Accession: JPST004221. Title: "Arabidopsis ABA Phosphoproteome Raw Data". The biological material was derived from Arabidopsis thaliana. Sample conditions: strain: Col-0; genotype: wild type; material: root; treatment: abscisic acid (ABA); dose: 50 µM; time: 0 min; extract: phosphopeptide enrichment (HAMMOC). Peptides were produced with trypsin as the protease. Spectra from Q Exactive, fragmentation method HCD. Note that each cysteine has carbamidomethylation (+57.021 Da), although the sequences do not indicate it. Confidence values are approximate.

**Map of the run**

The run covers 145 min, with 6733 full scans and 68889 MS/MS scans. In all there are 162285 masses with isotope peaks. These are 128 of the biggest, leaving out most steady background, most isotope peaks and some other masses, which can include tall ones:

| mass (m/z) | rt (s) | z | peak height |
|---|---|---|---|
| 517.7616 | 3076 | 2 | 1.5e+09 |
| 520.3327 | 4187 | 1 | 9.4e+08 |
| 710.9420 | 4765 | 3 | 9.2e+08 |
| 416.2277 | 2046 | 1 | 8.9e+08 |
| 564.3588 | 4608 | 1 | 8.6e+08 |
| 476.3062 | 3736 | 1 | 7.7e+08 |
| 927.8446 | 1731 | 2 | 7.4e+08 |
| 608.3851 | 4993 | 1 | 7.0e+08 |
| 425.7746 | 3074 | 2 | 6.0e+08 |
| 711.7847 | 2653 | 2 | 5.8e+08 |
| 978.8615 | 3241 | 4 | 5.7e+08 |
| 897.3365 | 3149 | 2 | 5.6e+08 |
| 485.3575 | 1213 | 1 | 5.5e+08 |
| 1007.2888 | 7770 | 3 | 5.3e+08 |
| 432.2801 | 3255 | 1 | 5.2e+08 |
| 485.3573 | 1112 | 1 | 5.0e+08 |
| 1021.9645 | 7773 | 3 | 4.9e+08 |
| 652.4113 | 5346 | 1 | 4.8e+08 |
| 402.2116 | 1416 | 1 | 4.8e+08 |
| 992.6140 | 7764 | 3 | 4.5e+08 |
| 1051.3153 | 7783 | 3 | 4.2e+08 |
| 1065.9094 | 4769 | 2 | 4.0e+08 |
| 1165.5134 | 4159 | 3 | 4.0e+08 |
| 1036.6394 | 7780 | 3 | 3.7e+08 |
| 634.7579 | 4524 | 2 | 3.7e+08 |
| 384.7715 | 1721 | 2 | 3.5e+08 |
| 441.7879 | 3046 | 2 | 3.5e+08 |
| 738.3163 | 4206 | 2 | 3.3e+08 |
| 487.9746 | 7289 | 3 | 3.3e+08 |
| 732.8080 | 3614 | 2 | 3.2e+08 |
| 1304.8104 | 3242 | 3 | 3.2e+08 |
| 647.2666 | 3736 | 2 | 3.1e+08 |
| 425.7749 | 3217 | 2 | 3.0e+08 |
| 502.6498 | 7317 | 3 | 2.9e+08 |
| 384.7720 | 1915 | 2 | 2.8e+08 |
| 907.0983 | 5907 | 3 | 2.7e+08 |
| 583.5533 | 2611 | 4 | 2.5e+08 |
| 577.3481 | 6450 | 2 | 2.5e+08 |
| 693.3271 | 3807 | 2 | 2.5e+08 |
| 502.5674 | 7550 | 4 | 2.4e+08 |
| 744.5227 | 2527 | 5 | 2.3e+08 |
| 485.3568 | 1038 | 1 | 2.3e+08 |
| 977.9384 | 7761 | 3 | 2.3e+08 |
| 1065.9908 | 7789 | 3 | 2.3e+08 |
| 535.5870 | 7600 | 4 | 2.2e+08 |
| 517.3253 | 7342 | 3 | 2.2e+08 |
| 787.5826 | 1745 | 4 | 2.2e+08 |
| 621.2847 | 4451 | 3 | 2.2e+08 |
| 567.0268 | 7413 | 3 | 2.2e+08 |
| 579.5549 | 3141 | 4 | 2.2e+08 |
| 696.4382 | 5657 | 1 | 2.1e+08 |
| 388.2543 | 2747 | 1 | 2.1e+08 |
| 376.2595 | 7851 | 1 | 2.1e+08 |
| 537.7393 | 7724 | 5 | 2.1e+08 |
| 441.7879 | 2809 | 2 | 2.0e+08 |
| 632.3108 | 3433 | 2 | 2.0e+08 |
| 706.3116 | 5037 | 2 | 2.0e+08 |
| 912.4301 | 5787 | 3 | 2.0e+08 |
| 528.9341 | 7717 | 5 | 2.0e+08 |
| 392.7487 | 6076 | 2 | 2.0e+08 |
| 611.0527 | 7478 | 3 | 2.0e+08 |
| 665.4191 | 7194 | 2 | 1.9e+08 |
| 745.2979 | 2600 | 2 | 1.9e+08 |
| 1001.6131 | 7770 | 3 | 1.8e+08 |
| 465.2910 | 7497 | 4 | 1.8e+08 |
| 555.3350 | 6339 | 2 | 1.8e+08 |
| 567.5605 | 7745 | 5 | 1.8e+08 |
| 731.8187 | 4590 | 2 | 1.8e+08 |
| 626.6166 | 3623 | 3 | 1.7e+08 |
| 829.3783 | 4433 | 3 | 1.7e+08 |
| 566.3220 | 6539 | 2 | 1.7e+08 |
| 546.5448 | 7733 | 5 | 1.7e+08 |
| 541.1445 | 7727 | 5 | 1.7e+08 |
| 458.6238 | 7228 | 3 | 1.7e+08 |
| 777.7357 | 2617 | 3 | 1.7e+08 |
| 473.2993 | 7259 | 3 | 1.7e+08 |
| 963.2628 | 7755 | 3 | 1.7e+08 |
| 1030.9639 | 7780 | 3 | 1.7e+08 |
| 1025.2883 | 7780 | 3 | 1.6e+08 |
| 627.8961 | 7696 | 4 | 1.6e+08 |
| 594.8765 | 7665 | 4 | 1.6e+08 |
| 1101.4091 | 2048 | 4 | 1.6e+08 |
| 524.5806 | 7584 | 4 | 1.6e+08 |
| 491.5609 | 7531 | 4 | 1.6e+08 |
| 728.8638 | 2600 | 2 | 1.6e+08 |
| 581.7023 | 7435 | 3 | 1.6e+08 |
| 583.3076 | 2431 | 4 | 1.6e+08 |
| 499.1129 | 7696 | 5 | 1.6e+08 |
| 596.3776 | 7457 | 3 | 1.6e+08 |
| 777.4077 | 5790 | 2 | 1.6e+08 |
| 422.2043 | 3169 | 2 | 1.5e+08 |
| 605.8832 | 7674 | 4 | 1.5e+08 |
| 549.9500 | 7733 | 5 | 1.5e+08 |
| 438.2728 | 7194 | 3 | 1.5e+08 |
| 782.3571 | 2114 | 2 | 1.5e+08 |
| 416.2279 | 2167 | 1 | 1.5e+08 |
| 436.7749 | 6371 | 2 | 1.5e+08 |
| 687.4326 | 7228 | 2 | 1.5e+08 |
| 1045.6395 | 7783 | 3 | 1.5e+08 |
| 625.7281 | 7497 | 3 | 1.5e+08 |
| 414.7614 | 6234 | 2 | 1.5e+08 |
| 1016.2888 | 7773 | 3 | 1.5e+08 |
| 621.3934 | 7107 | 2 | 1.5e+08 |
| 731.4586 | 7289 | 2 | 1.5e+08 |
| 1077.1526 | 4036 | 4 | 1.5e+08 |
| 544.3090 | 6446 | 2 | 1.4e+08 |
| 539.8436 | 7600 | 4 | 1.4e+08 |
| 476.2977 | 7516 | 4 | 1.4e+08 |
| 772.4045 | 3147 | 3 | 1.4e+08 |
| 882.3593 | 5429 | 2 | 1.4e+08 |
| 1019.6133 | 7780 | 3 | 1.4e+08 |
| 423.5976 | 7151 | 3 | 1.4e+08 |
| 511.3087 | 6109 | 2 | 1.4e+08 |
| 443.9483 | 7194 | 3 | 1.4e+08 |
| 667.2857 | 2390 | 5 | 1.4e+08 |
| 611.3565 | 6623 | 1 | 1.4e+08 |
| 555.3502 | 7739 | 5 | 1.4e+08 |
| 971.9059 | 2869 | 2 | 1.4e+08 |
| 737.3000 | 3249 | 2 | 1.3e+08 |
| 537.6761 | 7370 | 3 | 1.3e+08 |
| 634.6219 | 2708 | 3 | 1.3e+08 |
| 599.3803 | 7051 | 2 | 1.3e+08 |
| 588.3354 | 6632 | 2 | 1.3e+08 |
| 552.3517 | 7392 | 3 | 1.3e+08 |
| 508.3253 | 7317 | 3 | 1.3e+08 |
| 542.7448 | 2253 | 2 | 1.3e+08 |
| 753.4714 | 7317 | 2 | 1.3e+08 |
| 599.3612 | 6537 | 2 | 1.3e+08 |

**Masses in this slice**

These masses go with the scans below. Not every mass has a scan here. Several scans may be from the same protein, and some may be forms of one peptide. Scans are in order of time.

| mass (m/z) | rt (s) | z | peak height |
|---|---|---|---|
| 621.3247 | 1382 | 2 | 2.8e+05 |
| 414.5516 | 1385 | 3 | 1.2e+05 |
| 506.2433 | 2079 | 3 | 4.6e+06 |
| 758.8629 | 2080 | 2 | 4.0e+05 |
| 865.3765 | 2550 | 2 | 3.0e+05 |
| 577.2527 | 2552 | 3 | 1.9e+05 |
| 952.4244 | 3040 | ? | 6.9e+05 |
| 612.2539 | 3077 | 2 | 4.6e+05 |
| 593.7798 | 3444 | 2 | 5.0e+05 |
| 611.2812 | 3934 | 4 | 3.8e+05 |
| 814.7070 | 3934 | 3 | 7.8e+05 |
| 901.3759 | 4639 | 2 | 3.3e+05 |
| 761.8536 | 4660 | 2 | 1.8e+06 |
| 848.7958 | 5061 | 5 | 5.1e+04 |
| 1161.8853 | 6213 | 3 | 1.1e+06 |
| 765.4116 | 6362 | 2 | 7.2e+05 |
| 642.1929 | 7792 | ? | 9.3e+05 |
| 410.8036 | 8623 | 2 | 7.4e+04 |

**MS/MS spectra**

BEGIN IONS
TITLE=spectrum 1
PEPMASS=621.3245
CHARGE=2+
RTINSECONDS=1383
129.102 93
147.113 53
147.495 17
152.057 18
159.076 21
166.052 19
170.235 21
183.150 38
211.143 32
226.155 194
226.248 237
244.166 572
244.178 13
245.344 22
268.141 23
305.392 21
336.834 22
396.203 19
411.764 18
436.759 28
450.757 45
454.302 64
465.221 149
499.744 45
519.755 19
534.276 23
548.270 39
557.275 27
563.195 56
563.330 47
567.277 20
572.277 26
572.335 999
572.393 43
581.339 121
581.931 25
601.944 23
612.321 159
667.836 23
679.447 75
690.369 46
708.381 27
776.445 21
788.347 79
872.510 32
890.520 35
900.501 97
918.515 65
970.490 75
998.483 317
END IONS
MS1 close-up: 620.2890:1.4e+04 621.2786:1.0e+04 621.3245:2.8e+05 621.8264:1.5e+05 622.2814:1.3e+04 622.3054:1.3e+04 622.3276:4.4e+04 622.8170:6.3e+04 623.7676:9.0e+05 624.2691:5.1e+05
ID: (-17.03)-QRQS(+79.97)PKPIPK, 99%
Assignments:
mz,ion
147.113,y1
244.166,y2
454.302,y4
679.447,y6
268.141,b2
396.203,b3
563.195,b4
788.347,b6
998.483,b8
499.744,b8^2+
548.270,b9^2+
129.102,y1-H2O
226.155,y2-H2O
465.221,b4-H3PO4
690.369,b6-H3PO4
900.501,b8-H3PO4
450.757,b8-H3PO4^2+
970.490,a8
572.335,prec-H3PO4^2+
612.321,prec-H2O^2+
183.150,int(PI-CO)
211.143,int(PI)

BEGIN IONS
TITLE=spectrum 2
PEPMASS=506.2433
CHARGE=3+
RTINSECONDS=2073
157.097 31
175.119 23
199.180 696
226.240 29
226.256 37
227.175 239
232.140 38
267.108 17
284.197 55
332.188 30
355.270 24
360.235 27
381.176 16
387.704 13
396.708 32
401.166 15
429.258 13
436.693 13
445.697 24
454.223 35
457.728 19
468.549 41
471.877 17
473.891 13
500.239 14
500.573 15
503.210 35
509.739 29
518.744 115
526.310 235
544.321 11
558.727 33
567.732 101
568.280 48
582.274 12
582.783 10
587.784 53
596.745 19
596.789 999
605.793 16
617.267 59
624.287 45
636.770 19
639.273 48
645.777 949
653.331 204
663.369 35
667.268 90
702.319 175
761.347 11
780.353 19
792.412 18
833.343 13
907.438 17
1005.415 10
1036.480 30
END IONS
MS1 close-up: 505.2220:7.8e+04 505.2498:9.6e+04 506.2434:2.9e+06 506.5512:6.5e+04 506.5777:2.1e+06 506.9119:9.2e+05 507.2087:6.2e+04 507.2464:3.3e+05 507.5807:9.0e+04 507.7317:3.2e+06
ID: LLGVEDEHPS(+79.97)KGR, 99%
Assignments:
mz,ion
175.119,y1
232.140,y2
360.235,y3
624.287,y5
761.347,y6
381.176,y6^2+
445.697,y7^2+
1005.415,y8
503.210,y8^2+
567.732,y9^2+
617.267,y10^2+
645.777,y11^2+
702.319,y12^2+
468.549,y12^3+
227.175,b2
284.197,b3
429.258,y4-H3PO4
526.310,y5-H3PO4
663.369,y6-H3PO4
332.188,y6-H3PO4^2+
792.412,y7-H3PO4
396.708,y7-H3PO4^2+
436.693,y7-H2O^2+
907.438,y8-H3PO4
454.223,y8-H3PO4^2+
1036.480,y9-H3PO4
518.744,y9-H3PO4^2+
558.727,y9-H2O^2+
568.280,y10-H3PO4^2+
596.789,y11-H3PO4^2+
636.770,y11-H2O^2+
653.331,y12-H3PO4^2+
199.180,a2
500.239,prec-H2O^3+
157.097,int(GV)
267.108,int(EH)
401.166,int(GVED)
500.573,prec-H2O^3+ isotope

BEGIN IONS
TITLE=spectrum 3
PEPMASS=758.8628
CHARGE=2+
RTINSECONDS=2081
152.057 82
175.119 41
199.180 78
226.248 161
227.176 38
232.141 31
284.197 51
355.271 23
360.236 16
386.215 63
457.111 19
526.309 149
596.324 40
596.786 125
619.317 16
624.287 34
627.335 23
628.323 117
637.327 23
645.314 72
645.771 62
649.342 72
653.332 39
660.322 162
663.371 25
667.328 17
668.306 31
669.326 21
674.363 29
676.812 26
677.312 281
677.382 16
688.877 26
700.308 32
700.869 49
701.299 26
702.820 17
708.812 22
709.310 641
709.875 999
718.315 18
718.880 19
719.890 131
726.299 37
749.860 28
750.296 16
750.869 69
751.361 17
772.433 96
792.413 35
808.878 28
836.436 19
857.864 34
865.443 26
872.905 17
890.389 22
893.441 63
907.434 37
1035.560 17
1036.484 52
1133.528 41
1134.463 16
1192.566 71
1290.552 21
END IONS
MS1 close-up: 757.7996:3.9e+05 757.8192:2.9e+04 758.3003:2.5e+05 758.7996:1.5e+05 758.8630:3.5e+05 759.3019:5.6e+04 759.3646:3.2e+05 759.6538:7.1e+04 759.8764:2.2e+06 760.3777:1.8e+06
Same neutral mass as scan 2, in a different charge state and at about the same time. The peaks in common include that scan's b2, b3, y1, y2, y3 and y5.
ID: LLGVEDEHPS(+79.97)KGR, 99%
Assignments:
mz,ion
175.119,y1
232.141,y2
360.236,y3
624.287,y5
890.389,y7
1134.463,y9
1290.552,y11
227.176,b2
284.197,b3
627.335,b6
893.441,b8
526.309,y5-H3PO4
663.371,y6-H3PO4
792.413,y7-H3PO4
907.434,y8-H3PO4
1036.484,y9-H3PO4
1192.566,y11-H3PO4
596.786,y11-H3PO4^2+
653.332,y12-H3PO4^2+
199.180,a2
865.443,a8
709.875,prec-H3PO4^2+
749.860,prec-H2O^2+

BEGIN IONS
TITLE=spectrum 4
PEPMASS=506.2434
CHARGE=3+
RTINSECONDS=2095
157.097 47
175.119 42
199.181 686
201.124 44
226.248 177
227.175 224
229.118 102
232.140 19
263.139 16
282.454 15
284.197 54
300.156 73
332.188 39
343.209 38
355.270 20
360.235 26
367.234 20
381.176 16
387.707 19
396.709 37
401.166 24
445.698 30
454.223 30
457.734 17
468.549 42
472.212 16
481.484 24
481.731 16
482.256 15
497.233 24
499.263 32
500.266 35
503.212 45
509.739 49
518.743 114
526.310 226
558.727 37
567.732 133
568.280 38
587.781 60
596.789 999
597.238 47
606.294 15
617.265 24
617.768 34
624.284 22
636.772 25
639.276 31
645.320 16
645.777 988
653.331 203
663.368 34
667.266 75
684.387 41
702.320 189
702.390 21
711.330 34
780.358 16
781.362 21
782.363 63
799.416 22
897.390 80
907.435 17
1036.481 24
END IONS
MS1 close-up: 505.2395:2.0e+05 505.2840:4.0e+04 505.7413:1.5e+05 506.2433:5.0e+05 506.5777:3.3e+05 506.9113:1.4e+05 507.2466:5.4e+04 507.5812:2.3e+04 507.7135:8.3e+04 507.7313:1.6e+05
The same precursor as scan 2 and at about the same time. The peaks in common include that scan's y6^2+, y7^2+, y8^2+, y9^2+, y10^2+, y11^2+, y12^2+ and y12^3+.
ID: LLGVEDEHPS(+79.97)KGR, 99%
Assignments:
mz,ion
175.119,y1
232.140,y2
360.235,y3
624.284,y5
381.176,y6^2+
445.698,y7^2+
503.212,y8^2+
567.732,y9^2+
617.265,y10^2+
645.777,y11^2+
702.320,y12^2+
468.549,y12^3+
227.175,b2
284.197,b3
343.209,y3-NH3
526.310,y5-H3PO4
663.368,y6-H3PO4
332.188,y6-H3PO4^2+
396.709,y7-H3PO4^2+
907.435,y8-H3PO4
454.223,y8-H3PO4^2+
1036.481,y9-H3PO4
518.743,y9-H3PO4^2+
558.727,y9-H2O^2+
568.280,y10-H3PO4^2+
596.789,y11-H3PO4^2+
636.772,y11-H2O^2+
653.331,y12-H3PO4^2+
199.181,a2
157.097,int(GV)
201.124,int(VE-CO)
229.118,int(VE)
401.166,int(GVED)
617.768,y10^2+ isotope

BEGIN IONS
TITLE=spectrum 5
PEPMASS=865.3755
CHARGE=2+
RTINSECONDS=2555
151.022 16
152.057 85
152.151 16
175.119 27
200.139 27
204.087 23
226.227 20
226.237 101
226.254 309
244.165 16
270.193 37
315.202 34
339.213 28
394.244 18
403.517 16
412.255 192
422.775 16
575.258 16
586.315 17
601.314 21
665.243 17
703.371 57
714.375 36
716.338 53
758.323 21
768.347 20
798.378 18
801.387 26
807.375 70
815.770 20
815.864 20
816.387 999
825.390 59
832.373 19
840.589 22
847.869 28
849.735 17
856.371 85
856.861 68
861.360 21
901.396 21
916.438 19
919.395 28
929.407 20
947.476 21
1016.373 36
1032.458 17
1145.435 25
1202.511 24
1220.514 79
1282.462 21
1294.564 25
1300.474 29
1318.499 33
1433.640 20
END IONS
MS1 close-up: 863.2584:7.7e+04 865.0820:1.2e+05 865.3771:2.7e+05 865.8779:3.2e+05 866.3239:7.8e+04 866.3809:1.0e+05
ID: RLS(+79.97)FDDSDQSSPPAK, 99%
Assignments:
mz,ion
315.202,y3
412.255,y4
586.315,y6
714.375,y7
916.438,y9
270.193,b2
1016.373,b8
1318.499,b11
200.139,y2-H2O
394.244,y4-H2O
339.213,b3-H3PO4
601.314,b5-H3PO4
716.338,b6-H3PO4
1220.514,b11-H3PO4
1300.474,b11-H2O
816.387,prec-H3PO4^2+
856.371,prec-H2O^2+
856.861,prec-NH3^2+

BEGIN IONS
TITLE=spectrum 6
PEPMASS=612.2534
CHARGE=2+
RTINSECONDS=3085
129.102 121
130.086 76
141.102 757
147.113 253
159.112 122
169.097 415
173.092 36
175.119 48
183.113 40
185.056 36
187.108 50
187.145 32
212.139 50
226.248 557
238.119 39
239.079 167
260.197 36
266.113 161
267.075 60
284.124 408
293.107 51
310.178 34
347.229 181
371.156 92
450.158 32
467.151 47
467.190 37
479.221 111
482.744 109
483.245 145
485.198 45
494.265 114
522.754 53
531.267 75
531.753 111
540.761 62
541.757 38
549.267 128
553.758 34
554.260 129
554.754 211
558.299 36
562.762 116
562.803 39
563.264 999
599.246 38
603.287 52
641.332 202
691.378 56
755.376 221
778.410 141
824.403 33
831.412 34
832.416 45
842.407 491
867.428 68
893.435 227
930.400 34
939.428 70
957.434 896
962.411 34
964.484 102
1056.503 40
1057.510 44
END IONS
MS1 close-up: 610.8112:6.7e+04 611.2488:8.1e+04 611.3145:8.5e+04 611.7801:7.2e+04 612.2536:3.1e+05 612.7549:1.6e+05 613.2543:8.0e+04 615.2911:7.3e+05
ID: S(+79.97)VDSNFM(+15.99)SIK, 99%
Assignments:
mz,ion
147.113,y1
260.197,y2
347.229,y3
494.265,y4
641.332,y5
755.376,y6
842.407,y7
957.434,y8
479.221,y8^2+
1056.503,y9
267.075,b2
129.102,y1-H2O
130.086,y1-NH3
691.378,y6-CH4SO
778.410,y7-CH4SO
824.403,y7-H2O
893.435,y8-CH4SO
939.428,y8-H2O
169.097,b2-H3PO4
284.124,b3-H3PO4
371.156,b4-H3PO4
485.198,b5-H3PO4
239.079,a2
563.264,prec-H3PO4^2+
1057.510,y9 isotope

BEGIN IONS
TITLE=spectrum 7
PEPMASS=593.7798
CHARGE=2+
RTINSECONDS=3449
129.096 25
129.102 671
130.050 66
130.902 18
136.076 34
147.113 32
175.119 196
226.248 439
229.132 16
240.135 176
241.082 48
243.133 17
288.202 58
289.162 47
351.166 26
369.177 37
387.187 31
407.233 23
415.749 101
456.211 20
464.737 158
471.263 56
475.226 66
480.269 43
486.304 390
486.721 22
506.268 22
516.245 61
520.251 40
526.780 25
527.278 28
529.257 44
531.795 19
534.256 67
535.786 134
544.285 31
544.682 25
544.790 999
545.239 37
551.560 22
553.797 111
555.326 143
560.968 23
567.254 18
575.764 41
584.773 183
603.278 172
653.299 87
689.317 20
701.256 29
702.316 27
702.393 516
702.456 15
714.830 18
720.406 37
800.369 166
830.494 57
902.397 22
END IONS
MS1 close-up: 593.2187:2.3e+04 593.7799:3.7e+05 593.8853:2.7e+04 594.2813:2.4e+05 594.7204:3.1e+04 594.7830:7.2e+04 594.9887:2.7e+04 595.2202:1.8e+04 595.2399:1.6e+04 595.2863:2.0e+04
ID: (+42.01)-SEKFS(+79.97)PTLR, 99%
Assignments:
mz,ion
175.119,y1
288.202,y2
486.304,y4
653.299,y5
800.369,y6
464.737,y7^2+
529.257,y8^2+
130.050,b1
387.187,b3
534.256,b4
701.256,b5
555.326,y5-H3PO4
702.393,y6-H3PO4
830.494,y7-H3PO4
415.749,y7-H3PO4^2+
480.269,y8-H3PO4^2+
520.251,y8-H2O^2+
241.082,b2-H2O
369.177,b3-H2O
516.245,b4-H2O
603.278,b5-H3PO4
544.790,prec-H3PO4^2+
584.773,prec-H2O^2+

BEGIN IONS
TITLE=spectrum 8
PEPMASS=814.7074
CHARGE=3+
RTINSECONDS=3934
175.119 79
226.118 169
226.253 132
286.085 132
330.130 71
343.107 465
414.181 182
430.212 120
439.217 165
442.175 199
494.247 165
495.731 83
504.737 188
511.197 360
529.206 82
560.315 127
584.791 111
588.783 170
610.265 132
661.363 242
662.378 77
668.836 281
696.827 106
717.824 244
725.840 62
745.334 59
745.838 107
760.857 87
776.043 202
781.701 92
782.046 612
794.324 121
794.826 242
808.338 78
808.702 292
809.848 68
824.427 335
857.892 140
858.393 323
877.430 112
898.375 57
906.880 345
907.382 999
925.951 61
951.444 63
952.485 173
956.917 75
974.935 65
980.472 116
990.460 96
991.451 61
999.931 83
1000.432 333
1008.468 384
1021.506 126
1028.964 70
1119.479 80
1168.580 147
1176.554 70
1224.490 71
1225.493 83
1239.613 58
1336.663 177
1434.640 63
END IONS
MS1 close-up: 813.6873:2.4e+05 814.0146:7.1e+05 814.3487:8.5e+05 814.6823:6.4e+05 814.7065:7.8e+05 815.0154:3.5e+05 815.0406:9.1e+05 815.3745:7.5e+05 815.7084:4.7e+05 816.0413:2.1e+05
ID: EAHRPGTQMPAFS(+79.97)GAYTSAQVR, 99%
Assignments:
mz,ion
175.119,y1
560.315,y5
661.363,y6
824.427,y7
952.485,y9
1119.479,y10
1434.640,y13
717.824,y13^2+
974.935,y18^2+
494.247,b4
877.430,b8
439.217,b8^2+
1008.468,b9
504.737,b9^2+
1176.554,b11
588.783,b11^2+
809.848,b15^2+
1021.506,y10-H3PO4
1168.580,y11-H3PO4
584.791,y11-H3PO4^2+
1239.613,y12-H3PO4
1336.663,y13-H3PO4
668.836,y13-H3PO4^2+
925.951,y18-H3PO4^2+
430.212,b8-H2O^2+
990.460,b9-H2O
991.451,b9-NH3
495.731,b9-H2O^2+
696.827,b13-H3PO4^2+
760.857,b15-H3PO4^2+
980.472,a9
782.046,prec-H3PO4^3+
808.702,prec-H2O^3+

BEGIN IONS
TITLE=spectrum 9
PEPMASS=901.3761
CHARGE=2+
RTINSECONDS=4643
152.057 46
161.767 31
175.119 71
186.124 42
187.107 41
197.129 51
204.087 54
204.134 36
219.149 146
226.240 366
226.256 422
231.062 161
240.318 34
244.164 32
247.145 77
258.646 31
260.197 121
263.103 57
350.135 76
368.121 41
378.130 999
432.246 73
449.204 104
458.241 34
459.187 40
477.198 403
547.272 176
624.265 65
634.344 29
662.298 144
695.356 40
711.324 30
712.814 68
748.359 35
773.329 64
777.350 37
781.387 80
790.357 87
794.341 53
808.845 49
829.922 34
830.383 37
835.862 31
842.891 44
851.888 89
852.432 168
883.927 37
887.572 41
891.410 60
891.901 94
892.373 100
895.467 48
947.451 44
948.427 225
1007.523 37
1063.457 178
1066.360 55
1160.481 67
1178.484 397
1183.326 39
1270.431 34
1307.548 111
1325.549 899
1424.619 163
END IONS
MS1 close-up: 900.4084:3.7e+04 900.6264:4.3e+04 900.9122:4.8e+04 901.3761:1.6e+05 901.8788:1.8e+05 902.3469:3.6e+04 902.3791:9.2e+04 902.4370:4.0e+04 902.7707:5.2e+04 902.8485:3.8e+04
ID: DDFVFDDGTQDN(+0.98)GDLK, 99%
Assignments:
mz,ion
260.197,y2
432.246,y4
547.272,y5
662.298,y6
790.357,y7
891.410,y8
948.427,y9
1063.457,y10
1178.484,y11
1325.549,y12
1424.619,y13
712.814,y13^2+
231.062,b2
378.130,b3
477.198,b4
624.265,b5
773.329,y7-NH3
1160.481,y11-H2O
1307.548,y12-H2O
459.187,b4-H2O
350.135,a3
449.204,a4
892.373,prec-H2O^2+
219.149,int(FV-CO)
247.145,int(FV)
263.103,int(DF)

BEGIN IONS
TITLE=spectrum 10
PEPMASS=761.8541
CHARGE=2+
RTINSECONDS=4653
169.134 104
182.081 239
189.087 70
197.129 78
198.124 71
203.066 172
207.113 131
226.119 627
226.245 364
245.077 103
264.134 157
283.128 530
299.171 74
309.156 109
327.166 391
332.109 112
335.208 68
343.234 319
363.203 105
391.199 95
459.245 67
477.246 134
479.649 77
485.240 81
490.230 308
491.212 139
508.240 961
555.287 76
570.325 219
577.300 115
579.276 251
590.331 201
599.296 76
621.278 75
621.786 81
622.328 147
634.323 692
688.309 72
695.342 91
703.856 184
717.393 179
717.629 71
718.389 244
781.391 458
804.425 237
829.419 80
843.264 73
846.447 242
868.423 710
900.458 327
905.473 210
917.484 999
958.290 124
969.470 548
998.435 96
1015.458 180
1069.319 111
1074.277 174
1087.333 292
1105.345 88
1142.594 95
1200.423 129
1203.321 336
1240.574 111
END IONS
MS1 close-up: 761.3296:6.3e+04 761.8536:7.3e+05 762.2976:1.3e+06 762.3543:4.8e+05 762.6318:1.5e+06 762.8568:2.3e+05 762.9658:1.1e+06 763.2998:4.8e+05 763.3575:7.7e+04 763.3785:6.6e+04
ID: S(+79.97)PPVNLQQAPQTY, 99%
Assignments:
mz,ion
182.081,y1
283.128,y2
508.240,y4
579.276,y5
688.309,b6
1015.458,b9
1240.574,b11
490.230,y4-H2O
491.212,y4-NH3
264.134,b3-H3PO4
363.203,b4-H3PO4
477.246,b5-H3PO4
590.331,b6-H3PO4
718.389,b7-H3PO4
846.447,b8-H3PO4
917.484,b9-H3PO4
998.435,b9-NH3
1142.594,b11-H3PO4
309.156,int(PQT-H2O)
327.166,int(PQT)

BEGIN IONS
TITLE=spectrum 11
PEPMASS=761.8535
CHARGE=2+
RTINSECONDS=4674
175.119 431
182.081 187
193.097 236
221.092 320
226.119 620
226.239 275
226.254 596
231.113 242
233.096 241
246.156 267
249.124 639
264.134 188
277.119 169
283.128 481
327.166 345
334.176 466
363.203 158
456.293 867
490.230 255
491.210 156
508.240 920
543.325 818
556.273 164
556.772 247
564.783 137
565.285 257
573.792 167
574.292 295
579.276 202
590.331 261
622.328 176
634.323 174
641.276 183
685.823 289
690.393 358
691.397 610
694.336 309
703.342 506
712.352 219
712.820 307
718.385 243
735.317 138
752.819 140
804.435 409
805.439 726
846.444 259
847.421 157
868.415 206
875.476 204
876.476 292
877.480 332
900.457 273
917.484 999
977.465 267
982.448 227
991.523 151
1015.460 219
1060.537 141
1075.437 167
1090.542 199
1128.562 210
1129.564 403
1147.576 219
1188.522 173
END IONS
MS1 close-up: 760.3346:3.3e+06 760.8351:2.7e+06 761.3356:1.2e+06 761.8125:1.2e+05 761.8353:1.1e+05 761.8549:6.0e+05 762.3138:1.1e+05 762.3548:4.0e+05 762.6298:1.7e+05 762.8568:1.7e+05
The same precursor as scan 10 and at about the same time. Shared peaks include that scan's b9, y1, y2, y4 and y5.
ID: S(+79.97)PPVNLQQAPQTY, 99%
Assignments:
mz,ion
182.081,y1
283.128,y2
508.240,y4
579.276,y5
1015.460,b9
490.230,y4-H2O
491.210,y4-NH3
264.134,b3-H3PO4
363.203,b4-H3PO4
590.331,b6-H3PO4
718.385,b7-H3PO4
846.444,b8-H3PO4
917.484,b9-H3PO4
327.166,int(PQT)

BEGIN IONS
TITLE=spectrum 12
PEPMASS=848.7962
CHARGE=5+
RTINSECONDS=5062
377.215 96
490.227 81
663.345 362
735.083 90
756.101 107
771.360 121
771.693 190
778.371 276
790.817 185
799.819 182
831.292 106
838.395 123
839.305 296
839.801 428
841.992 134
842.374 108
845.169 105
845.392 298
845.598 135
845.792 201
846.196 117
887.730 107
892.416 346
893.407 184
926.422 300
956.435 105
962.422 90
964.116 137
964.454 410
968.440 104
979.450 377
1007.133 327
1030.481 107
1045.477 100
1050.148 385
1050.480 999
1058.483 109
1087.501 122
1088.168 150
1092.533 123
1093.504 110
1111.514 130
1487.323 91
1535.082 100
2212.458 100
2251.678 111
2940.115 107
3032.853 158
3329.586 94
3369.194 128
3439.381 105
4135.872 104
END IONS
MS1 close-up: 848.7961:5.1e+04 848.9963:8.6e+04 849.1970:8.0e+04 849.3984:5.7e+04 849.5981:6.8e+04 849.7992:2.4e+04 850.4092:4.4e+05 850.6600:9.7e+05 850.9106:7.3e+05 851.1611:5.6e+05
ID: NIHQQVDGASTSSYNTDHQHLESQVLEELSNDGTQTTR, 90%
Assignments:
mz,ion
377.215,y3
663.345,y6
778.371,y7
979.450,y9
490.227,y9^2+
1092.533,y10
1030.481,y27^3+
892.416,b8
893.407,b24^3+
926.422,b25^3+
964.116,b26^3+
1007.133,b27^3+
1050.148,b28^3+
962.422,y9-NH3
845.392,prec-NH3^5+
845.598,prec-NH3^5+ isotope
845.792,prec-NH3^5+ 2nd isotope
964.454,b26^3+ isotope
1050.480,b28^3+ isotope

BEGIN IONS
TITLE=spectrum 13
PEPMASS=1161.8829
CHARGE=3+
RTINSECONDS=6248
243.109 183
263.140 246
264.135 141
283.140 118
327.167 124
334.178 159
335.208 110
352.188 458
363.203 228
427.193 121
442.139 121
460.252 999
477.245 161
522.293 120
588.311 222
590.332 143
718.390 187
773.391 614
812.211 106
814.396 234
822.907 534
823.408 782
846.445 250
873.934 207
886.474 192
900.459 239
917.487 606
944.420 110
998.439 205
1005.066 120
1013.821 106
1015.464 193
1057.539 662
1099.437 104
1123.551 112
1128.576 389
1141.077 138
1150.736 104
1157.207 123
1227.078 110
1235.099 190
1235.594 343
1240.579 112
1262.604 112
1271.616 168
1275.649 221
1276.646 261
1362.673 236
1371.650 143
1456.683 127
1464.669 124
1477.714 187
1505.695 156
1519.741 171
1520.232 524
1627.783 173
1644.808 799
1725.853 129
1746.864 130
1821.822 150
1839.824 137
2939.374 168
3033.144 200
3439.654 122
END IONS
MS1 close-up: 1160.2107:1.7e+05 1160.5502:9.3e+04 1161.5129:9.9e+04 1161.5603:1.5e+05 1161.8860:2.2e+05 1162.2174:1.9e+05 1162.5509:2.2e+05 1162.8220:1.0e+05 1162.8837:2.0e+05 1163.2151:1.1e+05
ID: S(+79.97)PPVNLQQAPQTYSFTPANSFAGNLGQQPTSR, 99%
Assignments:
mz,ion
363.203,y3
460.252,y4
588.311,y5
773.391,y7
886.474,y8
1057.539,y10
1128.576,y11
1275.649,y12
1362.673,y13
1644.808,y16
822.907,y16^2+
1235.099,y23^2+
944.420,b8
1015.464,b9
1240.579,b11
1839.824,b16
1627.783,y16-NH3
814.396,y16-NH3^2+
264.135,b3-H3PO4
477.245,b5-H3PO4
590.332,b6-H3PO4
718.390,b7-H3PO4
846.445,b8-H3PO4
917.487,b9-H3PO4
998.439,b9-NH3
1821.822,b16-H2O
243.109,int(AGN)
283.140,int(PAN)
327.167,int(PQT)
823.408,y16^2+ isotope
1235.594,y23^2+ isotope
1276.646,y12 isotope

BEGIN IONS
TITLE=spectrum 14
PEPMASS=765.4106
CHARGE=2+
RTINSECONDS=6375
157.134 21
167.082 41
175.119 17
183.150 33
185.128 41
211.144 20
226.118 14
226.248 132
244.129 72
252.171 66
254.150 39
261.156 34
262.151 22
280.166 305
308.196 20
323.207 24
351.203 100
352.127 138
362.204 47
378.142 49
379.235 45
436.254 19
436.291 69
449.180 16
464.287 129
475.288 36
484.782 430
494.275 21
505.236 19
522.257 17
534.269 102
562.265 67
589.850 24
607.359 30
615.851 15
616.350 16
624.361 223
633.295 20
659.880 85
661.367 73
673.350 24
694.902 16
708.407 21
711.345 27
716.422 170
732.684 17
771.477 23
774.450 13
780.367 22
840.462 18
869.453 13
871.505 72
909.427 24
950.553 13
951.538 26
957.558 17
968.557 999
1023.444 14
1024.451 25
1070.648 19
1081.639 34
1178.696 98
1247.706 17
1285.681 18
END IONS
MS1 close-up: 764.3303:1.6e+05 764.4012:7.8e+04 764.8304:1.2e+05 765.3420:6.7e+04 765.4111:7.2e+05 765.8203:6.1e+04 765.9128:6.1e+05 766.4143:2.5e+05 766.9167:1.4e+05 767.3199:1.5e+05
ID: IAS(+79.97)PLPPIWLTNK, 99%
Assignments:
mz,ion
261.156,y2
362.204,y3
475.288,y4
661.367,y5
774.450,y6
871.505,y7
436.254,y7^2+
968.557,y8
484.782,y8^2+
1081.639,y9
1178.696,y10
589.850,y10^2+
673.350,y11^2+
185.128,b2
352.127,b3
449.180,b4
562.265,b5
869.453,b8
244.129,y2-NH3
950.553,y8-H2O
951.538,y8-NH3
1247.706,y11-H3PO4
624.361,y11-H3PO4^2+
659.880,y12-H3PO4^2+
254.150,b3-H3PO4
351.203,b4-H3PO4
464.287,b5-H3PO4
771.477,b8-H3PO4
957.558,b9-H3PO4
1070.648,b10-H3PO4
157.134,a2
534.269,a5
716.422,prec-H3PO4^2+
183.150,int(PL-CO)
211.144,int(PL)
308.196,int(PLP)
378.142,int(S(+79.97)PL)
494.275,int(PPIW)
607.359,int(PPIWL)
708.407,int(PPIWLT)

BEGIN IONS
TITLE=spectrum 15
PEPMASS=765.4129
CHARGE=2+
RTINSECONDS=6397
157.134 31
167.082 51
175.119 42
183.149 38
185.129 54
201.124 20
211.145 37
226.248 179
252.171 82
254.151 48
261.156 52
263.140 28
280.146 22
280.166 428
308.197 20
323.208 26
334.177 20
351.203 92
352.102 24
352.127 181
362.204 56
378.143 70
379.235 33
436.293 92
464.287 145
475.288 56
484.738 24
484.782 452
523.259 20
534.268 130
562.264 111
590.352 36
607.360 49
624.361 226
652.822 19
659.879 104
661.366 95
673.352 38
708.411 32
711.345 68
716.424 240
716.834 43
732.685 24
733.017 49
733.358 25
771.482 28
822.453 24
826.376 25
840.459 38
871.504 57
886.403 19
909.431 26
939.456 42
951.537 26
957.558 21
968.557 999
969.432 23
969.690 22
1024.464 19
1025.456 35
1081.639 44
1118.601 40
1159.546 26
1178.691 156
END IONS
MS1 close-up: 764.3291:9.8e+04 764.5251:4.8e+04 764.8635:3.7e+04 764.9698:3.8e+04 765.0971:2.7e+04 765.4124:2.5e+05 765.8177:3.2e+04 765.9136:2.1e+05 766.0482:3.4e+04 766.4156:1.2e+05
The same precursor as scan 14 and at about the same time. The peaks in common include that scan's y4, y5, y7, y8, y8^2+, y9, y10 and y11^2+.
ID: IAS(+79.97)PLPPIWLTNK, 99%
Assignments:
mz,ion
261.156,y2
362.204,y3
475.288,y4
661.366,y5
871.504,y7
968.557,y8
484.782,y8^2+
1081.639,y9
1178.691,y10
673.352,y11^2+
185.129,b2
352.127,b3
562.264,b5
951.537,y8-NH3
624.361,y11-H3PO4^2+
659.879,y12-H3PO4^2+
254.151,b3-H3PO4
351.203,b4-H3PO4
464.287,b5-H3PO4
771.482,b8-H3PO4
957.558,b9-H3PO4
157.134,a2
534.268,a5
716.424,prec-H3PO4^2+
183.149,int(PL-CO)
211.145,int(PL)
308.197,int(PLP)
378.143,int(S(+79.97)PL)
607.360,int(PPIWL)
708.411,int(PPIWLT)

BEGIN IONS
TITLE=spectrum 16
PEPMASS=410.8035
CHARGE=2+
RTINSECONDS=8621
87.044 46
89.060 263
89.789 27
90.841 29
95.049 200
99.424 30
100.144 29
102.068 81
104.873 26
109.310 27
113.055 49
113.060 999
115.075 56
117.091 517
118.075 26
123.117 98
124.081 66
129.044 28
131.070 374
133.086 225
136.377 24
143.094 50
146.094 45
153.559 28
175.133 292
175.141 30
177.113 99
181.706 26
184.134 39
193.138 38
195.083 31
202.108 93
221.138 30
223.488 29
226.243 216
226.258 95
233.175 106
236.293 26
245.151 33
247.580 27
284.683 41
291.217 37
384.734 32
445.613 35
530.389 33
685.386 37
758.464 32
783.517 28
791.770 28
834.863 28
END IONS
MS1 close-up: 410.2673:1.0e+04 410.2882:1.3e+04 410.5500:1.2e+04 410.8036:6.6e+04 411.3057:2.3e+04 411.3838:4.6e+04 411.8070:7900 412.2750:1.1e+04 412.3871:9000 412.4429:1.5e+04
ID: unassigned

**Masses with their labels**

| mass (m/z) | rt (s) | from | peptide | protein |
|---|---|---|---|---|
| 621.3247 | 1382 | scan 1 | (-17.03)-QRQS(+79.97)PKPIPK | hypothetical protein (A0A178UX01) |
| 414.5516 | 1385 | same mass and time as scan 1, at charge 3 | (-17.03)-QRQS(+79.97)PKPIPK | hypothetical protein (A0A178UX01) |
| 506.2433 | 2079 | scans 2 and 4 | LLGVEDEHPS(+79.97)KGR | hypothetical protein (A0A178UX01) |
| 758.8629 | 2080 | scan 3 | LLGVEDEHPS(+79.97)KGR | hypothetical protein (A0A178UX01) |
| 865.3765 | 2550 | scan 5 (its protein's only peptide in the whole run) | RLS(+79.97)FDDSDQSSPPAK | CYCD5-1 (rests on one peptide) |
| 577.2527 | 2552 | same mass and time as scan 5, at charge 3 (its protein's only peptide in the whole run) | RLS(+79.97)FDDSDQSSPPAK | CYCD5-1 (rests on one peptide) |
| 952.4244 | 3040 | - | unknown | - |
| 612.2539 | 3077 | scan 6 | S(+79.97)VDSNFM(+15.99)SIK | AGD14 |
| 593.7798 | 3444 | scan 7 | (+42.01)-SEKFS(+79.97)PTLR | NAR1 |
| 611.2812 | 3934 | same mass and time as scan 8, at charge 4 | EAHRPGTQMPAFS(+79.97)GAYTSAQVR | hypothetical protein (A0A178UX01) |
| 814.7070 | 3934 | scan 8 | EAHRPGTQMPAFS(+79.97)GAYTSAQVR | hypothetical protein (A0A178UX01) |
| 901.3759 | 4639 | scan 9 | DDFVFDDGTQDN(+0.98)GDLK | NAR1 |
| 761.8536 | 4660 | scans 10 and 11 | S(+79.97)PPVNLQQAPQTY | AGD14 |
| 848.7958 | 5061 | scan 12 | NIHQQVDGASTSSYNTDHQHLESQVLEELSNDGTQTTR | AGD14 |
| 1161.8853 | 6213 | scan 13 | S(+79.97)PPVNLQQAPQTYSFTPANSFAGNLGQQPTSR | AGD14 |
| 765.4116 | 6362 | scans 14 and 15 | IAS(+79.97)PLPPIWLTNK | hypothetical protein (A0A178UX01) |
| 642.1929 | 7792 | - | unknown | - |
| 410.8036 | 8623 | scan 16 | unknown | - |

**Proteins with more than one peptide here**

- Scans 1, 2, 3, 4, 8, 14 and 15: 4 peptides of hypothetical protein (At4g37100, A0A178UX01). These scans cover residues 433-454, 523-535, 540-549 and 644-656 of its 896 residues.
- Scans 6, 10, 11, 12 and 13: 4 peptides of Probable ADP-ribosylation factor GTPase-activating protein AGD14 (AGD14, Q8RXE7). These scans cover residues 278-287, 352-383 and 488-525 of its 649 residues.
- Scans 7 and 9: 2 peptides of Protein NAR1 (NAR1, Q94CL6). These scans cover residues 2-10 and 243-258 of its 474 residues.